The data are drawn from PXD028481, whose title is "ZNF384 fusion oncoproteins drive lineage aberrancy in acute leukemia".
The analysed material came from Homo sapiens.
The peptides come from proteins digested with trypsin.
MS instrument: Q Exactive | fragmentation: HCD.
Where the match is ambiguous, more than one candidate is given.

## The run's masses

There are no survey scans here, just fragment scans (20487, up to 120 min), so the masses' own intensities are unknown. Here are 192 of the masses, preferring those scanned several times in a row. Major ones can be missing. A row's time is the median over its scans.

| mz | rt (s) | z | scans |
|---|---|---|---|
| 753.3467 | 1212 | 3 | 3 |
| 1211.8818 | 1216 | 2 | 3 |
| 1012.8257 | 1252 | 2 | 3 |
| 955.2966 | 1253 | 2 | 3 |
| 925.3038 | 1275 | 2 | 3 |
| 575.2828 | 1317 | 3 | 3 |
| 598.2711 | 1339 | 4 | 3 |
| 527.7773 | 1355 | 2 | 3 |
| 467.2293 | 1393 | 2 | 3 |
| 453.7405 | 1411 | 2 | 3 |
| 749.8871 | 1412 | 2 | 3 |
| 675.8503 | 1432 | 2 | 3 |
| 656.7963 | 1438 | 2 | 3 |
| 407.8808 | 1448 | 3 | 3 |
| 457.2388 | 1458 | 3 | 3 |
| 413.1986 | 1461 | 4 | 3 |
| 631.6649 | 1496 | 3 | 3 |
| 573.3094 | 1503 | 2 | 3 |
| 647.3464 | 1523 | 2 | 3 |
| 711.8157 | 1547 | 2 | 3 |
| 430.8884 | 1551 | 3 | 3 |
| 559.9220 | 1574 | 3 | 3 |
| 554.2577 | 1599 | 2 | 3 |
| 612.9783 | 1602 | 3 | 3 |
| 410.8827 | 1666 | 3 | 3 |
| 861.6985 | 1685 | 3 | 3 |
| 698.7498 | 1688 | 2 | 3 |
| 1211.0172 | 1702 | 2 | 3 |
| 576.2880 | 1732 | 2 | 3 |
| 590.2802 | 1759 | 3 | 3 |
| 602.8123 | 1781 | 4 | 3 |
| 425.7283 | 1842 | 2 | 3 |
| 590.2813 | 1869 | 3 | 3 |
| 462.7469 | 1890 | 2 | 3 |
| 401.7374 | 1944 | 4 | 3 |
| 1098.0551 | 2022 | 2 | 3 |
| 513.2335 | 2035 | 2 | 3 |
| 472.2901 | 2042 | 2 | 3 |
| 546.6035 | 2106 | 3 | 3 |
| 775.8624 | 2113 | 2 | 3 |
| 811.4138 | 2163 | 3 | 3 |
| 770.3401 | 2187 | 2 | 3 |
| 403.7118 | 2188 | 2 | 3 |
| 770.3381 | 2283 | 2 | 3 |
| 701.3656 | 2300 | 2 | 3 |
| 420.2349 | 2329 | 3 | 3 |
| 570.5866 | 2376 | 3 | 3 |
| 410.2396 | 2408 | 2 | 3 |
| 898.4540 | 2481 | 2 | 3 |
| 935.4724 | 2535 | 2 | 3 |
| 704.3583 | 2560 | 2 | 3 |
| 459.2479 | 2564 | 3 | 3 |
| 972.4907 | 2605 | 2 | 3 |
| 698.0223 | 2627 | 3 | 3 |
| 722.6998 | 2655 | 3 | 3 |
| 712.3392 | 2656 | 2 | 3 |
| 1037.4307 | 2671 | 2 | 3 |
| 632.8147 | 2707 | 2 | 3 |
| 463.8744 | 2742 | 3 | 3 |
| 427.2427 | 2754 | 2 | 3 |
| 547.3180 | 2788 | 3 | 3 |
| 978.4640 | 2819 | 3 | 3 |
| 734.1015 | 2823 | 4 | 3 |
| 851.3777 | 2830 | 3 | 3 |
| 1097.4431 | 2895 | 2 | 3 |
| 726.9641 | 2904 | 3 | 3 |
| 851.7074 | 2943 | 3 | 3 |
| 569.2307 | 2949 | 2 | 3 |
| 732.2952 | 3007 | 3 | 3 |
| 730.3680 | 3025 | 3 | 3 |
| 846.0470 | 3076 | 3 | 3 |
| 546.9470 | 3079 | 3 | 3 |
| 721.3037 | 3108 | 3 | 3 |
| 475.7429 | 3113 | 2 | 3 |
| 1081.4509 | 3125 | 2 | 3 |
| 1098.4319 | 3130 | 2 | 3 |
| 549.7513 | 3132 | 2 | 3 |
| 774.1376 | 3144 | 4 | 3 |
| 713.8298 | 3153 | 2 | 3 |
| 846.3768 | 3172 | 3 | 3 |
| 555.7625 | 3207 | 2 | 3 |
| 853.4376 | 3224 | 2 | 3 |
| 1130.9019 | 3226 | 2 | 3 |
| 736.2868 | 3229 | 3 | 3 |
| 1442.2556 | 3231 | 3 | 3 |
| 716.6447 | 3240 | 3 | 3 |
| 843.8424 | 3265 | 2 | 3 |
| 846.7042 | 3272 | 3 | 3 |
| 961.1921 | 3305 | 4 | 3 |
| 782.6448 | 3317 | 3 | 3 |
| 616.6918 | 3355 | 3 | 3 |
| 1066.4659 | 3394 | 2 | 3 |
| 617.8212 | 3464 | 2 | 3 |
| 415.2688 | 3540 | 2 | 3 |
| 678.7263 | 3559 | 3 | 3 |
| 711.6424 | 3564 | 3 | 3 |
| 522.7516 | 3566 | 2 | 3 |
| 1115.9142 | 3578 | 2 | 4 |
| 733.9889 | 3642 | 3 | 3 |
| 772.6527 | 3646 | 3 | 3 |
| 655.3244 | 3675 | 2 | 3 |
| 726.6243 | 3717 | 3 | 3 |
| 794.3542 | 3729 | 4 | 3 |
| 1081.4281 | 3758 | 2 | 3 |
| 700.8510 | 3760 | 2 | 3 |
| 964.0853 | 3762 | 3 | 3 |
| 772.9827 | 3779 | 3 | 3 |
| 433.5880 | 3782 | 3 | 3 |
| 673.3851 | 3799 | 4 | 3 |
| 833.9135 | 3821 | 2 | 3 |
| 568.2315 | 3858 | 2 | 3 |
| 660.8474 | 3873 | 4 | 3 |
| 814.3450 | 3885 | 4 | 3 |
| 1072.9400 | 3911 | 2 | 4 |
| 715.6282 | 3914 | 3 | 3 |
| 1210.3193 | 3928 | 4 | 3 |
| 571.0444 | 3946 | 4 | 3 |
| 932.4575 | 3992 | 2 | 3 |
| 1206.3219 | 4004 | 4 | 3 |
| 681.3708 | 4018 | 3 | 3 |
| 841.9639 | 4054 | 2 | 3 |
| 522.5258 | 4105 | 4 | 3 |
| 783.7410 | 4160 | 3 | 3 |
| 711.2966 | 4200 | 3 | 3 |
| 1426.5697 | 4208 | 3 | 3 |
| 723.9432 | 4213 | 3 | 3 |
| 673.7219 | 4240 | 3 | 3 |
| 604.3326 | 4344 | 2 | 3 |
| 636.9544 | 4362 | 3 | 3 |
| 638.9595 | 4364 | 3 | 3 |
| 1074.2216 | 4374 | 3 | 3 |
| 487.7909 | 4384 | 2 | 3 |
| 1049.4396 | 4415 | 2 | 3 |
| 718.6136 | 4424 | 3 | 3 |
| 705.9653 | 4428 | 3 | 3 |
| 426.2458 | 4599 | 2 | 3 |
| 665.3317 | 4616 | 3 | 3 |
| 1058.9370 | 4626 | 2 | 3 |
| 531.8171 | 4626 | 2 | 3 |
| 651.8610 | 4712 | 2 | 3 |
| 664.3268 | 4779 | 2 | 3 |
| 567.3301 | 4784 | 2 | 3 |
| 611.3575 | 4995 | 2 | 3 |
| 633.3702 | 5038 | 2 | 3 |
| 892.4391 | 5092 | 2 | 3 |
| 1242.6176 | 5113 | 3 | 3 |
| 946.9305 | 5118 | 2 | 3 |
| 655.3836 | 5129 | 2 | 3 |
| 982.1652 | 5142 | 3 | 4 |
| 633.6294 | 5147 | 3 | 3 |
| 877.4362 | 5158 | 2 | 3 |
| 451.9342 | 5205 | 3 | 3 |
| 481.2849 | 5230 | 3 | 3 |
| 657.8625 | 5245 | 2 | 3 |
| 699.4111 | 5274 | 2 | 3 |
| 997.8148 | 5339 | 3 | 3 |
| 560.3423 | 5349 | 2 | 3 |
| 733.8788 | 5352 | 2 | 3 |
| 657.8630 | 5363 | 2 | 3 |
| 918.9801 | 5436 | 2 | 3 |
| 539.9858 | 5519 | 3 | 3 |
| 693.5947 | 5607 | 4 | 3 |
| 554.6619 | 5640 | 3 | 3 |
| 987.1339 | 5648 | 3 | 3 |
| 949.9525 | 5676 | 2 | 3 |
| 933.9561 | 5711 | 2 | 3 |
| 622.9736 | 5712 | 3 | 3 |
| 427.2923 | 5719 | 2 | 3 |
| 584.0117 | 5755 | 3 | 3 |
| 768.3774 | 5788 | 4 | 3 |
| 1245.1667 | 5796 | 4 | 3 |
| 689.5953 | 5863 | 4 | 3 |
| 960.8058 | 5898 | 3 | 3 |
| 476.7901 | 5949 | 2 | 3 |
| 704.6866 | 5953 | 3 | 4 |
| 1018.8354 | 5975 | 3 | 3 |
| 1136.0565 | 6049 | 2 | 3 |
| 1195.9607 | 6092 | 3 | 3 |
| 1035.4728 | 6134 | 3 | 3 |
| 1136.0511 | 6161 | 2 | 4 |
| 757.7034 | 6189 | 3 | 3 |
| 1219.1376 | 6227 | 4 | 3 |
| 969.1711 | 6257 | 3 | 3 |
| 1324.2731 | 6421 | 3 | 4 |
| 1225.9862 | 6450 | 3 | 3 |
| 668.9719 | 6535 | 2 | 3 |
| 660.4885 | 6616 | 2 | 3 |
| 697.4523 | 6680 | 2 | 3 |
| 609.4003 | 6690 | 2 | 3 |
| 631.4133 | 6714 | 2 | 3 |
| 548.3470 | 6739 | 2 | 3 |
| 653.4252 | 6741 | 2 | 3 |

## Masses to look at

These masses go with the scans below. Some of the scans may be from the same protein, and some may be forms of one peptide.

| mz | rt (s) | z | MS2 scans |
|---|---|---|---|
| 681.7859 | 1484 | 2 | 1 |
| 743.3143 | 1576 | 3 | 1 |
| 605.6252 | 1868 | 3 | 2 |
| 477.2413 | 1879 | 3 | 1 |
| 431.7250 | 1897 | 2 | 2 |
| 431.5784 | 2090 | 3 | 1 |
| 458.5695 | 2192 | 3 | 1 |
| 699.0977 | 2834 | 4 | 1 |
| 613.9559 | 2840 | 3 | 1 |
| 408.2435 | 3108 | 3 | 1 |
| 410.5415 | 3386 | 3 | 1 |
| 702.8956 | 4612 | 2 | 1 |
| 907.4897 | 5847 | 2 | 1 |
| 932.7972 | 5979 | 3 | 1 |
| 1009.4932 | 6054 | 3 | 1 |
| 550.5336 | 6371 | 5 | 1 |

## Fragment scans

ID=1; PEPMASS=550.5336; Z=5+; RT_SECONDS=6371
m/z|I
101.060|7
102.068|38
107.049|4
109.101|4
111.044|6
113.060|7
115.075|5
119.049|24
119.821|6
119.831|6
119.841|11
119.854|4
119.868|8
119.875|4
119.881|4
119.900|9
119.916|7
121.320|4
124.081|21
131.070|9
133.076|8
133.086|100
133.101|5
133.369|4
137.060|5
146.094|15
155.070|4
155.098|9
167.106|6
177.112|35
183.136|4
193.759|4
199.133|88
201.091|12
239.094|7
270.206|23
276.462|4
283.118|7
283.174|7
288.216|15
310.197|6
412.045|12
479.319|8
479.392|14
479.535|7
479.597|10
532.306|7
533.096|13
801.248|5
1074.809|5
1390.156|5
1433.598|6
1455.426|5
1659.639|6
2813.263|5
Peak identities: no ion series assigned
Peptide call: unassigned

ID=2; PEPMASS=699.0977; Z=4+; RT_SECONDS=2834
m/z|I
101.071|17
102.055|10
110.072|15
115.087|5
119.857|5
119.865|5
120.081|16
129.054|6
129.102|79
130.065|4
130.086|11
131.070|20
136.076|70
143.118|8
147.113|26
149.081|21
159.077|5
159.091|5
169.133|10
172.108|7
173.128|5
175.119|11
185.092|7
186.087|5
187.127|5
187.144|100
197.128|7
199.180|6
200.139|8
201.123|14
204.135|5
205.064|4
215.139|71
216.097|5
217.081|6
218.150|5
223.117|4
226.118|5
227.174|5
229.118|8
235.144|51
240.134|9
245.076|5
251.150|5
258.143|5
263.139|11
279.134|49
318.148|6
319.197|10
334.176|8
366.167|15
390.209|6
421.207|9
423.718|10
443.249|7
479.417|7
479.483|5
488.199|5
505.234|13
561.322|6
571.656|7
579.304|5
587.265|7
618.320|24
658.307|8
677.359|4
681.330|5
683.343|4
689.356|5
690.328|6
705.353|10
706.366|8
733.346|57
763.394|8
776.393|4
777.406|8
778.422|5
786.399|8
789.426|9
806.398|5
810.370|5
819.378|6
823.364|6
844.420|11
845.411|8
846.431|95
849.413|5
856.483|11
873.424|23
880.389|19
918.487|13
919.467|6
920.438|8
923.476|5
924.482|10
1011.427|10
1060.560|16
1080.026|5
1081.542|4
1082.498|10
Peak identities: y1-H2O 129.102 | imm(Y) 136.076 | a2 235.144 | y1 147.113 | y15(2+) 873.424 | imm(Q) 101.071 | y2-NH3 201.123 | y8 918.487 | y22(3+) 844.420 | y1-NH3 130.086 | b2 263.139 | imm(E) 102.055 | y3 319.197 | y7 789.426 | y2-H2O 200.139 | b8 920.438 | y5 561.322 | y19(2+) 1080.026 | y2 218.150 | y10-NH3(2+) 579.304 | b12(2+) 681.330 | b7 849.413 | int DEKD 488.199 | b14(2+) 810.370
Peptide call: YVDEKDVAKPSEEEQKELDEITAK [almost certain]
From: Pre-mRNA-processing factor 17 (CDC40, O60508)

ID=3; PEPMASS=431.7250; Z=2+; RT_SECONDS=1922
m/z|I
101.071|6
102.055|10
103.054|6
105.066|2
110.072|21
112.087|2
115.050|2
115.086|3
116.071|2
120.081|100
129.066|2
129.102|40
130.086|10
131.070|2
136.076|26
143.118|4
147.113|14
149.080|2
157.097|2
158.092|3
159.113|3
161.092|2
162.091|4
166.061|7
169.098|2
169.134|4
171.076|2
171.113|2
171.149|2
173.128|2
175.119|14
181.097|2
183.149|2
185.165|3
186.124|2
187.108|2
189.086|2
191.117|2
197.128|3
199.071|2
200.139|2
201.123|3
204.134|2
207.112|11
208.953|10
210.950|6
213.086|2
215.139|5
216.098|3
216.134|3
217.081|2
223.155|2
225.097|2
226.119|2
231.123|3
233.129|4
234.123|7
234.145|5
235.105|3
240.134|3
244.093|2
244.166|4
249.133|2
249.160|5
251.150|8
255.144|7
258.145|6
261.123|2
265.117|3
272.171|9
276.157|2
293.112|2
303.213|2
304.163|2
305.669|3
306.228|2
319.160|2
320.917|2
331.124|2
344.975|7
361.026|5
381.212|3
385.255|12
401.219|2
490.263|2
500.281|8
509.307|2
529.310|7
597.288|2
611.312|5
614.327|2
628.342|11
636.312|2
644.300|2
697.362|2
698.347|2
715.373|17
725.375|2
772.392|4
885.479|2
Peak identities: imm(F) 120.081 | y6 715.373 | y1 175.119 | y3 385.255 | y5 628.342 | a2 207.112 | y2 272.171 | y4 500.281 | y2-NH3 255.144 | imm(Q) 101.071 | y5-NH3 611.312 | y5-H2O(2+) 305.669 | b2 235.105 | y1-NH3 158.092 | y6-H2O 697.362 | imm(R-NH3) 112.087 | int SQD 331.124 | y6-NH3 698.347
Peptide call: FSQDLPR [almost certain]
From: MRN complex-interacting protein (MRNIP, Q6NTE8)

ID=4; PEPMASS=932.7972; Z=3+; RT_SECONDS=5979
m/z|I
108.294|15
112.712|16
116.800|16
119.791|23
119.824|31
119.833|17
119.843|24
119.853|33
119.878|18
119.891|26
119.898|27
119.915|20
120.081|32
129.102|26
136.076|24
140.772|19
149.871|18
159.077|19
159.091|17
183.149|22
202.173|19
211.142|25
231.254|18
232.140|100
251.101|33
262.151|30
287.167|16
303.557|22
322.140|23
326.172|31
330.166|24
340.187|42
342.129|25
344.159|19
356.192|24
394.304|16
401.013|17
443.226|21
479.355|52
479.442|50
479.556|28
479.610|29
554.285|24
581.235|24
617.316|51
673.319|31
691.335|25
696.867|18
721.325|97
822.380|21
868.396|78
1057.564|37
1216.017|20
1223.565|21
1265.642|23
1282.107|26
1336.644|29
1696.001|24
Peak identities: y2 232.140 | y7 721.325 | y8 868.396 | b2 251.101 | imm(F) 120.081 | y12 1336.644 | int LNQ 356.192 | imm(Y) 136.076 | b5 581.235 | b3 322.140 | y11 1223.565
Peptide call: SYAMQVNQPLQTVLNQLFPGYGN(deam)GR [highly likely]
From: E3 ubiquitin-protein ligase UHRF1 (UHRF1, Q96T88)

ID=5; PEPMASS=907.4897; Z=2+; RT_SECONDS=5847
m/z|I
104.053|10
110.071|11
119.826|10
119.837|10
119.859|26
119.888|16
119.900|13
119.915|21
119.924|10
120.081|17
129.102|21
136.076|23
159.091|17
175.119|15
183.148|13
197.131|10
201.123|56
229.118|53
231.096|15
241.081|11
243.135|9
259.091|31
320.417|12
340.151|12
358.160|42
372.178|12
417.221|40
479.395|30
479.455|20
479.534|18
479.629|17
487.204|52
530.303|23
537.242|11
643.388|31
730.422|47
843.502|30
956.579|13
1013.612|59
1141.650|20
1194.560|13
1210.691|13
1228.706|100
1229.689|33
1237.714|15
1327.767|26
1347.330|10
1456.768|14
Peak identities: y12 1228.706 | y10 1013.612 | a2 201.123 | b2 229.118 | b4 487.204 | y7 730.422 | b3 358.160 | y4 417.221 | y6 643.388 | int EE 259.091 | y8 843.502 | y13 1327.767 | y5 530.303 | int EE-CO 231.096 | y1 175.119 | y9 956.579 | y12-H2O 1210.691 | b3-H2O 340.151 | int IEE 372.178 | int EE-H2O 241.081 | int IE 243.135
Peptide call: DIEEVSQGLLSLLGANR [almost certain]
From: Kinetochore protein Spc24 (SPC24, Q8NBT2)

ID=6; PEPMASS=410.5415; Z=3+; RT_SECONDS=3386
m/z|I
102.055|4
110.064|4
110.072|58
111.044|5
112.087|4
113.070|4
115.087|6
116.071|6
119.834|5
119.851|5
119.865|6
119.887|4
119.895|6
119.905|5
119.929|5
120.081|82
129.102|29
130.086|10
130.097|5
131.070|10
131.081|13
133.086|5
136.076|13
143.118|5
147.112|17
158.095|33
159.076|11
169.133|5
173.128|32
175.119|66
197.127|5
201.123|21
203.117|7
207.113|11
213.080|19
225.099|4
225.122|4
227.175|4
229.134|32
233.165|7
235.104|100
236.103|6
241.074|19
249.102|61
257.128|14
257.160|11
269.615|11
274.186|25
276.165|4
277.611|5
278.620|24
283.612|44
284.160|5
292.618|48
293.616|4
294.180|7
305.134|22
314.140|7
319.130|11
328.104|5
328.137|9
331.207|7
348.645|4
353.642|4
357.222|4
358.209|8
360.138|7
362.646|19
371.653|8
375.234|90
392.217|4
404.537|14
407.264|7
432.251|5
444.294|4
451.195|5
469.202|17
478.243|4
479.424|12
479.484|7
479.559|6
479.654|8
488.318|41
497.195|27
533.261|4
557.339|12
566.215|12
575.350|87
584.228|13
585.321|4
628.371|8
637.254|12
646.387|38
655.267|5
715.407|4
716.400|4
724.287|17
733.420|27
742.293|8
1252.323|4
Peak identities: y3 375.234 | y1 175.119 | y4 488.318 | y6 646.387 | b7-H2O 724.287 | precursor-H2O(3+) 404.537 | b5 584.228 | imm(Y) 136.076 | a2 159.076 | y6-H2O 628.371 | y3-NH3 358.209 | imm(R-NH3) 112.087 | a1 102.055 | y3-H2O 357.222
Peptide call: EGYYATGLLSR [highly likely]
From: CUB and sushi domain-containing protein 2 (CSMD2, Q7Z408)

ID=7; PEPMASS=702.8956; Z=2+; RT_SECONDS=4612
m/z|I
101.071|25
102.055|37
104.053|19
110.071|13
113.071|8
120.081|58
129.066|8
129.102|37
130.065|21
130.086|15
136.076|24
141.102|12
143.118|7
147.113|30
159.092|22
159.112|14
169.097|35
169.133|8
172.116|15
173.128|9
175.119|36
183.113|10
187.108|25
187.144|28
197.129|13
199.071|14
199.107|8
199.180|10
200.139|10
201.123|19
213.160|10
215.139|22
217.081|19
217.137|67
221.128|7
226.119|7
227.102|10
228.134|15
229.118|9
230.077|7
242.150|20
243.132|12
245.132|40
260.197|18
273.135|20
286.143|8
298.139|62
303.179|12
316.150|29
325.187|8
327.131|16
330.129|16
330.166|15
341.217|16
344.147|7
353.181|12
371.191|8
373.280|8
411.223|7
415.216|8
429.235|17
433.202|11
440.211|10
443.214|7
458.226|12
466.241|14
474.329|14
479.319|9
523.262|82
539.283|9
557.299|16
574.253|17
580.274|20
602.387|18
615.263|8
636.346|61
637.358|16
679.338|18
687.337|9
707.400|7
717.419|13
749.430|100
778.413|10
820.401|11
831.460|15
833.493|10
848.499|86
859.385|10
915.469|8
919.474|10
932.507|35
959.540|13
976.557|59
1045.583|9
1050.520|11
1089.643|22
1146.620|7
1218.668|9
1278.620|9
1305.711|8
Peak identities: y7 749.430 | y8 848.499 | y5 523.262 | b3-H2O 298.139 | y6 636.346 | y9 976.557 | imm(E) 102.055 | y1 175.119 | b2-H2O 169.097 | b3 316.150 | b2 187.108 | imm(Q) 101.071 | imm(Y) 136.076 | y10 1089.643 | b4 429.235 | b5 557.299 | int LQV 341.217 | int SEL 330.166 | y4 466.241 | a2 159.112 | y9-NH3 959.540 | int ELQ-H2O 353.181 | int SELQ 458.226 | y3 303.179 | b5-H2O 539.283 | int ELQ 371.191 | y12 1305.711 | b4-H2O 411.223
Peptide call: VSELQVLLGYAGR [almost certain]
From: E3 SUMO-protein ligase PIAS1 (PIAS1, O75925)
Apparently also in the isolation window: MLVDDIGDVTITNDGATILK [z=3] - y1 147.113 | b2 245.132 | y2 260.197 | y3 373.280 | y4 474.329 | b5 574.253 | y6 602.387 | b6 687.337 | y7 717.419 | y8 831.460 | b8 859.385 | y9 932.507 | y10 1045.583

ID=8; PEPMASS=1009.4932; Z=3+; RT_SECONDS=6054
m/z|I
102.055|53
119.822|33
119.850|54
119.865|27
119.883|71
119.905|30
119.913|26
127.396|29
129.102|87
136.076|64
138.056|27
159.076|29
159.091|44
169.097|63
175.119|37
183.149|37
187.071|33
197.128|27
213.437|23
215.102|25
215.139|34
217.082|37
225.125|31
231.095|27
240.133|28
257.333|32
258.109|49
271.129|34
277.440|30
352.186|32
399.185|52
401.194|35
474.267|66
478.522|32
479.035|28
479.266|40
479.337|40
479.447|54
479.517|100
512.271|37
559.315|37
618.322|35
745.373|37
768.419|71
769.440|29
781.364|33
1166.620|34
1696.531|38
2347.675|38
Peak identities: no ion series assigned
Peptide call: no reliable match

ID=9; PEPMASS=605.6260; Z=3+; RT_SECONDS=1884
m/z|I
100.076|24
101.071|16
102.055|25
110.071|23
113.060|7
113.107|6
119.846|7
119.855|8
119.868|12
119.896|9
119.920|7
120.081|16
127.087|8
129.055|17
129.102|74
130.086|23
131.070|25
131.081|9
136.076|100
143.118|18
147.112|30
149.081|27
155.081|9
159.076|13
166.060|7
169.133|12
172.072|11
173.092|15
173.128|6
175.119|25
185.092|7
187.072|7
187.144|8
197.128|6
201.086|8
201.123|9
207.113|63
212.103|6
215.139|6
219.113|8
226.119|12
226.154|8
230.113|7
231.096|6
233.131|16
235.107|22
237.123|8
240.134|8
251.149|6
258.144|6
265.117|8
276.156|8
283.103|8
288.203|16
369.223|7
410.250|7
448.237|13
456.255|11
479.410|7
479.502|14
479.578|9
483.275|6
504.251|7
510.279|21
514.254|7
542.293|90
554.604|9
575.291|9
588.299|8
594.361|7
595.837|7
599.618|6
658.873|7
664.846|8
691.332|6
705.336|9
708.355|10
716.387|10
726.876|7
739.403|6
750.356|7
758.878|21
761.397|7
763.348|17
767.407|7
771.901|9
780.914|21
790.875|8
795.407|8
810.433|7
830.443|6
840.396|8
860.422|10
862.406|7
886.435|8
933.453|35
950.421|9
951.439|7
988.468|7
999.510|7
Peak identities: no ion series assigned
Peptide call: unknown

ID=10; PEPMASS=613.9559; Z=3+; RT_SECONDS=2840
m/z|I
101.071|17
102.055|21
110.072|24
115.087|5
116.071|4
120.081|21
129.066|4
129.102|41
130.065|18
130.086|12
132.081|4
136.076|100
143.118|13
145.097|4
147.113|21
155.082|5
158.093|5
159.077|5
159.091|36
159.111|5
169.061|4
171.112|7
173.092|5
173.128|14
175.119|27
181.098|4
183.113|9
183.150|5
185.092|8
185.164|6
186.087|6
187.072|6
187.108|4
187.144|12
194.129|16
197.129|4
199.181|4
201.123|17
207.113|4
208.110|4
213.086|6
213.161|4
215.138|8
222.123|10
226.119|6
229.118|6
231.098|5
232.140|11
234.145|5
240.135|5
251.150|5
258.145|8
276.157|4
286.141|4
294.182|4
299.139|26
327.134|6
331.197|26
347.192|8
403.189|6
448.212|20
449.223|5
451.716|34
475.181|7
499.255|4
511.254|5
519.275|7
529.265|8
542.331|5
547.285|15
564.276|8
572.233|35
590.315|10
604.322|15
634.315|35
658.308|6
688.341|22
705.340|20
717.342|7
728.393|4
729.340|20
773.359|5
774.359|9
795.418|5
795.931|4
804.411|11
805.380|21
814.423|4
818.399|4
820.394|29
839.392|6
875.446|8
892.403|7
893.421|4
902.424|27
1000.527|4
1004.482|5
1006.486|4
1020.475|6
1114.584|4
Peak identities: imm(Y) 136.076 | imm(W) 159.091 | y6 634.315 | y7 820.394 | y1 175.119 | imm(E) 102.055 | b7 729.340 | y4 448.212 | imm(Q) 101.071 | y5 547.285 | y2 232.140 | b5 529.265 | b8 892.403 | b9 1020.475 | b6 658.308 | y1-NH3 158.093 | b5-H2O 511.254 | y3(2+) 181.098
Peptide call: DGEKVEAYQWSVSEGR [almost certain]
From: Phospholipase A-2-activating protein (PLAA, Q9Y263)
Apparently also in the isolation window: TLKGETTTEAVDAATAEK [z=3] - y1 147.113 | b2 215.138 | y2 276.157 | y3 347.192 | y5 519.275 | y6 590.315 | y7 705.340 | y8 804.411 | y9 875.446 | y10 1004.482

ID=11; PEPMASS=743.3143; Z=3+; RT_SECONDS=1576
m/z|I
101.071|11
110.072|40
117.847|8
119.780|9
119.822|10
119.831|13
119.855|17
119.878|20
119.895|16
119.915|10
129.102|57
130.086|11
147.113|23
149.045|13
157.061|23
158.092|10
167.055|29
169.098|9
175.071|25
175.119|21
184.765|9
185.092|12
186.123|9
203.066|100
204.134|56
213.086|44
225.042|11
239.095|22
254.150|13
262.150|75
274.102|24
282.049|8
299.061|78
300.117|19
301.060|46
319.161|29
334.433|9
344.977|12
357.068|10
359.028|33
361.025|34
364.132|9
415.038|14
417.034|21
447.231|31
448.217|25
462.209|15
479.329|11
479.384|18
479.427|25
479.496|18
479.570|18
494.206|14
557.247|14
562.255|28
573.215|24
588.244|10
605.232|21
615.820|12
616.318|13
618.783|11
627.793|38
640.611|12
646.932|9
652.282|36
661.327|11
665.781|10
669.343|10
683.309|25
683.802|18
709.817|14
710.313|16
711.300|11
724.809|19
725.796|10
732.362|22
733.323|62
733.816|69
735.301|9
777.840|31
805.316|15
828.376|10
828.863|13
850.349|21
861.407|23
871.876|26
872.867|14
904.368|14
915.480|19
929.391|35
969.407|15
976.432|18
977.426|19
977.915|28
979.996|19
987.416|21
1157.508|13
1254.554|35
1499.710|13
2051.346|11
Peak identities: b2 203.066 | y1-H2O 129.102 | y2 204.134 | imm(H) 110.072 | y12(2+) 627.793 | y19(3+) 652.282 | y12 1254.554 | y18(2+) 929.391 | y15(2+) 777.840 | y3 319.161 | y19(2+) 977.915 | y17(2+) 871.876 | y13-NH3(2+) 683.309 | a2 175.071 | b3 274.102 | b6 573.215 | y1 147.113 | y9 987.416 | y8 850.349 | int PDS 300.117 | y9-H2O 969.407 | y9(2+) 494.206 | y11 1157.508 | y12-H2O(2+) 618.783 | y1-NH3 130.086 | imm(Q) 101.071 | y16(2+) 828.376 | y2-H2O 186.123
Peptide call: SDAPDSTGDQPGLHQDNSSN(deam)GK [almost certain]
From: Transcription intermediary factor 1-alpha (TRIM24, O15164)

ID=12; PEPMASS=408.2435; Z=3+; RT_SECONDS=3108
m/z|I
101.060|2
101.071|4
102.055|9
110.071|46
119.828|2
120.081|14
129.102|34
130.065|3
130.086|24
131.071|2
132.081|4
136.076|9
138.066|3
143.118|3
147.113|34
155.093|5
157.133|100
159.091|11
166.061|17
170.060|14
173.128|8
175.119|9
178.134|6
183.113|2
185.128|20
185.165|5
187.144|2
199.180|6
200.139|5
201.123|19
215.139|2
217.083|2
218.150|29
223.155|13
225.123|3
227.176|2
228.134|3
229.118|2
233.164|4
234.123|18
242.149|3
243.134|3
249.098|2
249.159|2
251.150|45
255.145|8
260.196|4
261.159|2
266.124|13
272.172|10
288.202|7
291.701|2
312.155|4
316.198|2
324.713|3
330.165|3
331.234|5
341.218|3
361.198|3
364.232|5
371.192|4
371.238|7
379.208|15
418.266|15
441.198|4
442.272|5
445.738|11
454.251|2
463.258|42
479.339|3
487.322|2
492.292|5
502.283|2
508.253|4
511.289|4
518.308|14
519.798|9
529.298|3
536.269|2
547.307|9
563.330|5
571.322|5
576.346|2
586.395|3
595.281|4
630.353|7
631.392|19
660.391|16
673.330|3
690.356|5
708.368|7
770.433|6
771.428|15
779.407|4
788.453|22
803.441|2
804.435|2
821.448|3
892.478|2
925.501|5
Peak identities: a2 157.133 | imm(H) 110.071 | int LH 251.150 | y8(2+) 463.258 | y1 147.113 | y1-H2O 129.102 | y2 218.150 | y1-NH3 130.086 | y7 788.453 | b2 185.128 | y2-NH3 201.123 | y6 660.391 | int LHQ 379.208 | y4 418.266 | y7-NH3 771.428 | int HQ 266.124 | int LH-CO 223.155 | y5 547.307 | imm(E) 102.055 | y9(2+) 519.798 | int LL-CO 199.180 | y7-H2O 770.433 | b5 563.330 | int LLHQ 492.292 | y3 331.234 | y8 925.501 | int LLH 364.232 | y2-H2O 200.139 | imm(Q) 101.071 | int LES-H2O 312.155 | int QLE 371.192 | int HQLE 508.253 | y9-NH3(2+) 511.289 | int LES 330.165 | y5-H2O 529.298 | int LE 243.134 | int LE-H2O 225.123 | int QL 242.149 | y10(2+) 576.346 | int LL 227.176 | int ES 217.083 | y8-H2O(2+) 454.251 | int LE-CO 215.139
Peptide call: ALLHQLESLAK [almost certain]
From: Transcription intermediary factor 1-alpha (TRIM24, O15164)

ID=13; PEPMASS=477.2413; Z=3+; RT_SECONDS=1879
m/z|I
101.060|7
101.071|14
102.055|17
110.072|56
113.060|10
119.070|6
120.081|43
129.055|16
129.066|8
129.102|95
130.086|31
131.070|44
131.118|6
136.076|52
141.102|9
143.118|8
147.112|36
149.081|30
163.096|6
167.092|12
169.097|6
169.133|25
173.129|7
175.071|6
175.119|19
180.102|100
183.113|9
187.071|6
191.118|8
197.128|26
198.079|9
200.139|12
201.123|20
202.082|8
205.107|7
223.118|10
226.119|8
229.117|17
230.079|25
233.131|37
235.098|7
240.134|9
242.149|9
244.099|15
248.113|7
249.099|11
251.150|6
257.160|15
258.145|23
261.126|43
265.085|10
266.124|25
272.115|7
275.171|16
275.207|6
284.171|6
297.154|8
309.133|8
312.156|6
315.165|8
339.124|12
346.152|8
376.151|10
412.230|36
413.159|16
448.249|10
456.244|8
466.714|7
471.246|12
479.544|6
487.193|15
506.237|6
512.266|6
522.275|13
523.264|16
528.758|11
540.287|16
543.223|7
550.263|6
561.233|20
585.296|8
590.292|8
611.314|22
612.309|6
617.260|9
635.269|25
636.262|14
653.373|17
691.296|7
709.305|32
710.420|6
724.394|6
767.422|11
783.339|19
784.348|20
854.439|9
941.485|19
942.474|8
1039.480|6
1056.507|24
Peak identities: y1-H2O 129.102 | imm(H) 110.072 | b2 261.126 | a2 233.131 | y3 412.230 | y1 147.112 | y1-NH3 130.086 | b2-CH4SO 197.128 | y9 1056.507 | y2-NH3 258.145 | y8 941.485 | y5 653.373 | y2 275.171 | y4-NH3 523.264 | y4 540.287 | y2-H2O 257.160 | imm(Q) 101.071 | y4-H2O 522.275 | y8(2+) 471.246 | y6 767.422 | y9(2+) 528.758 | int M(ox)LD 376.151 | y7 854.439 | int SNL 315.165 | y10(2+) 585.296 | int SNL-H2O 297.154 | y9-NH3 1039.480
Peptide call: IM(ox)LDSSNLQHQK [almost certain]
From: Exosome complex exonuclease RRP44 (DIS3, Q9Y2L1)

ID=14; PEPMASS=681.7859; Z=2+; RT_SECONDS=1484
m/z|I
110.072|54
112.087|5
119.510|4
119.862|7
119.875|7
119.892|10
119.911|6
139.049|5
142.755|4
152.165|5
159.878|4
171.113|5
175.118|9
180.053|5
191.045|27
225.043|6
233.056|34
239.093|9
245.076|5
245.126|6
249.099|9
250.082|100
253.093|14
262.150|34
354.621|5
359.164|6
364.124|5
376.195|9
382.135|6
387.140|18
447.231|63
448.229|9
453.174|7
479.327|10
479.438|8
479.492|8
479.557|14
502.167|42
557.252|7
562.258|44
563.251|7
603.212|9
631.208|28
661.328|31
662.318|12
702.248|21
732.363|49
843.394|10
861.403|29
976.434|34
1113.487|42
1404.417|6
Peak identities: no ion series assigned
Peptide call: unidentified

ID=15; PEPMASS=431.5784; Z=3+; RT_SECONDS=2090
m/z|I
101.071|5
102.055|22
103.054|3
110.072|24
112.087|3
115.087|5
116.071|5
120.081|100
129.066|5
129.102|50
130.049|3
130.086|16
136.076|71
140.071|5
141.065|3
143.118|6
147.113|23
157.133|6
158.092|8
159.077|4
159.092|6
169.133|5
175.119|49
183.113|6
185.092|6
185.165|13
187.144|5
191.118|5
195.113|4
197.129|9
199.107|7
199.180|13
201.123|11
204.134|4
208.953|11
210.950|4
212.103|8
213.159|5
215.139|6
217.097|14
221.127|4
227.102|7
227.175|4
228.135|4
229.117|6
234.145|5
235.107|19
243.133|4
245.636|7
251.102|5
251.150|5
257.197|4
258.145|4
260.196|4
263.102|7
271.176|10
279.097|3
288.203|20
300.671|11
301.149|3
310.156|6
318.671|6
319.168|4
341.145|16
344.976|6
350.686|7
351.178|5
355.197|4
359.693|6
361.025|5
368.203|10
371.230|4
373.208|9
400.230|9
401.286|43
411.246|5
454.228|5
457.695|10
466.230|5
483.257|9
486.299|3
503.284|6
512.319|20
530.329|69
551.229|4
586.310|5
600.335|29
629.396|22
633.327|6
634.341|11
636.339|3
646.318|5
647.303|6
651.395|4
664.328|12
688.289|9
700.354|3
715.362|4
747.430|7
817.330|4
Peak identities: imm(Y) 136.076 | y4 530.329 | b2(2+) 129.102 | y1 175.119 | y3 401.286 | imm(E) 102.055 | y5 629.396 | y2 288.203 | y4-H2O 512.319 | b5 664.328 | y2-NH3 271.176 | y1-NH3 158.092 | b5-NH3 647.303 | b5-H2O 646.318 | b3-NH3 355.197 | b2 257.197 | imm(R-NH3) 112.087 | a5 636.339
Peptide call: KKDYEVELLR [almost certain]
From: Nucleolar transcription factor 1 (UBTF, P17480)

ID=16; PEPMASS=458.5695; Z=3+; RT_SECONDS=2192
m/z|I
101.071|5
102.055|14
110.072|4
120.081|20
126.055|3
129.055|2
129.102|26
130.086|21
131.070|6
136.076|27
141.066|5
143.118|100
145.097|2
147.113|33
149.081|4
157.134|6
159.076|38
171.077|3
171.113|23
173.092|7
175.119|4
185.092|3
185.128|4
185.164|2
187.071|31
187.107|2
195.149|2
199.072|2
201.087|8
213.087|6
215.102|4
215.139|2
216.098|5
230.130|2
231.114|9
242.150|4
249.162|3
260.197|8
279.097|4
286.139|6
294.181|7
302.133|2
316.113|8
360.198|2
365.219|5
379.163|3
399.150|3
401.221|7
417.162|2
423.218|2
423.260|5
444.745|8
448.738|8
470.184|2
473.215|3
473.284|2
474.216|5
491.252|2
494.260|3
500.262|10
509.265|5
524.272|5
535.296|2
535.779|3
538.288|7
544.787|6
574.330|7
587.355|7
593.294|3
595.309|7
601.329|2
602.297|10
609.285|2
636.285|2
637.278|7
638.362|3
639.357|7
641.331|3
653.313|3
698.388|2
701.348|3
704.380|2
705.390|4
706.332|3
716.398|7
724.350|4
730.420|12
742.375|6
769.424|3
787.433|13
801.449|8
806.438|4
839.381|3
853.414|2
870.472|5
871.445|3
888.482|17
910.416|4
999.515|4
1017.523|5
Peak identities: imm(E) 102.055 | a1 101.071 | b8 870.472 | y1 175.119 | b9 999.515 | b2 242.150 | b7 769.424 | b6 698.388
Peptide call: QLLQSQATEAER [about even]
From: Adenomatous polyposis coli protein (APC, P25054), if the peptide is right

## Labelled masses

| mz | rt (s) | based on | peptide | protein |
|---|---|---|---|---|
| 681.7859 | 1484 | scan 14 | no label | - |
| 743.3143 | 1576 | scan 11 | SDAPDSTGDQPGLHQDNSSN(deam)GK | TRIM24 |
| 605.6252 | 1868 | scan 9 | no label | - |
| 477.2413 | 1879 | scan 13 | IM(ox)LDSSNLQHQK | DIS3 |
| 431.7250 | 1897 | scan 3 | FSQDLPR | MRNIP |
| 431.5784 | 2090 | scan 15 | KKDYEVELLR | UBTF |
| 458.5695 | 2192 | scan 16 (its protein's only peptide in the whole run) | QLLQSQATEAER (only a guess) | APC, if the peptide is right (rests on one peptide) |
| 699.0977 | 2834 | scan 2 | YVDEKDVAKPSEEEQKELDEITAK | CDC40 |
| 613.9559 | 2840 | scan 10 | DGEKVEAYQWSVSEGR | PLAA |
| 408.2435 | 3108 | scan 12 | ALLHQLESLAK | TRIM24 |
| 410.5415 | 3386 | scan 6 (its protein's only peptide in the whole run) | EGYYATGLLSR | CSMD2 (rests on one peptide) |
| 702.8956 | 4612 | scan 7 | VSELQVLLGYAGR | PIAS1 |
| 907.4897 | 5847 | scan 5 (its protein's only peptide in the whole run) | DIEEVSQGLLSLLGANR | SPC24 (rests on one peptide) |
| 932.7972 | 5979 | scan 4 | SYAMQVNQPLQTVLNQLFPGYGN(deam)GR | UHRF1 |
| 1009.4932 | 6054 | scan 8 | no label | - |
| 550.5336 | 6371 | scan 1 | no label | - |

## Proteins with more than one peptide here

- Scans 11 and 12: 2 peptides of Transcription intermediary factor 1-alpha (TRIM24, O15164). These scans cover residues 326-336 and 780-801 of its 1050 residues.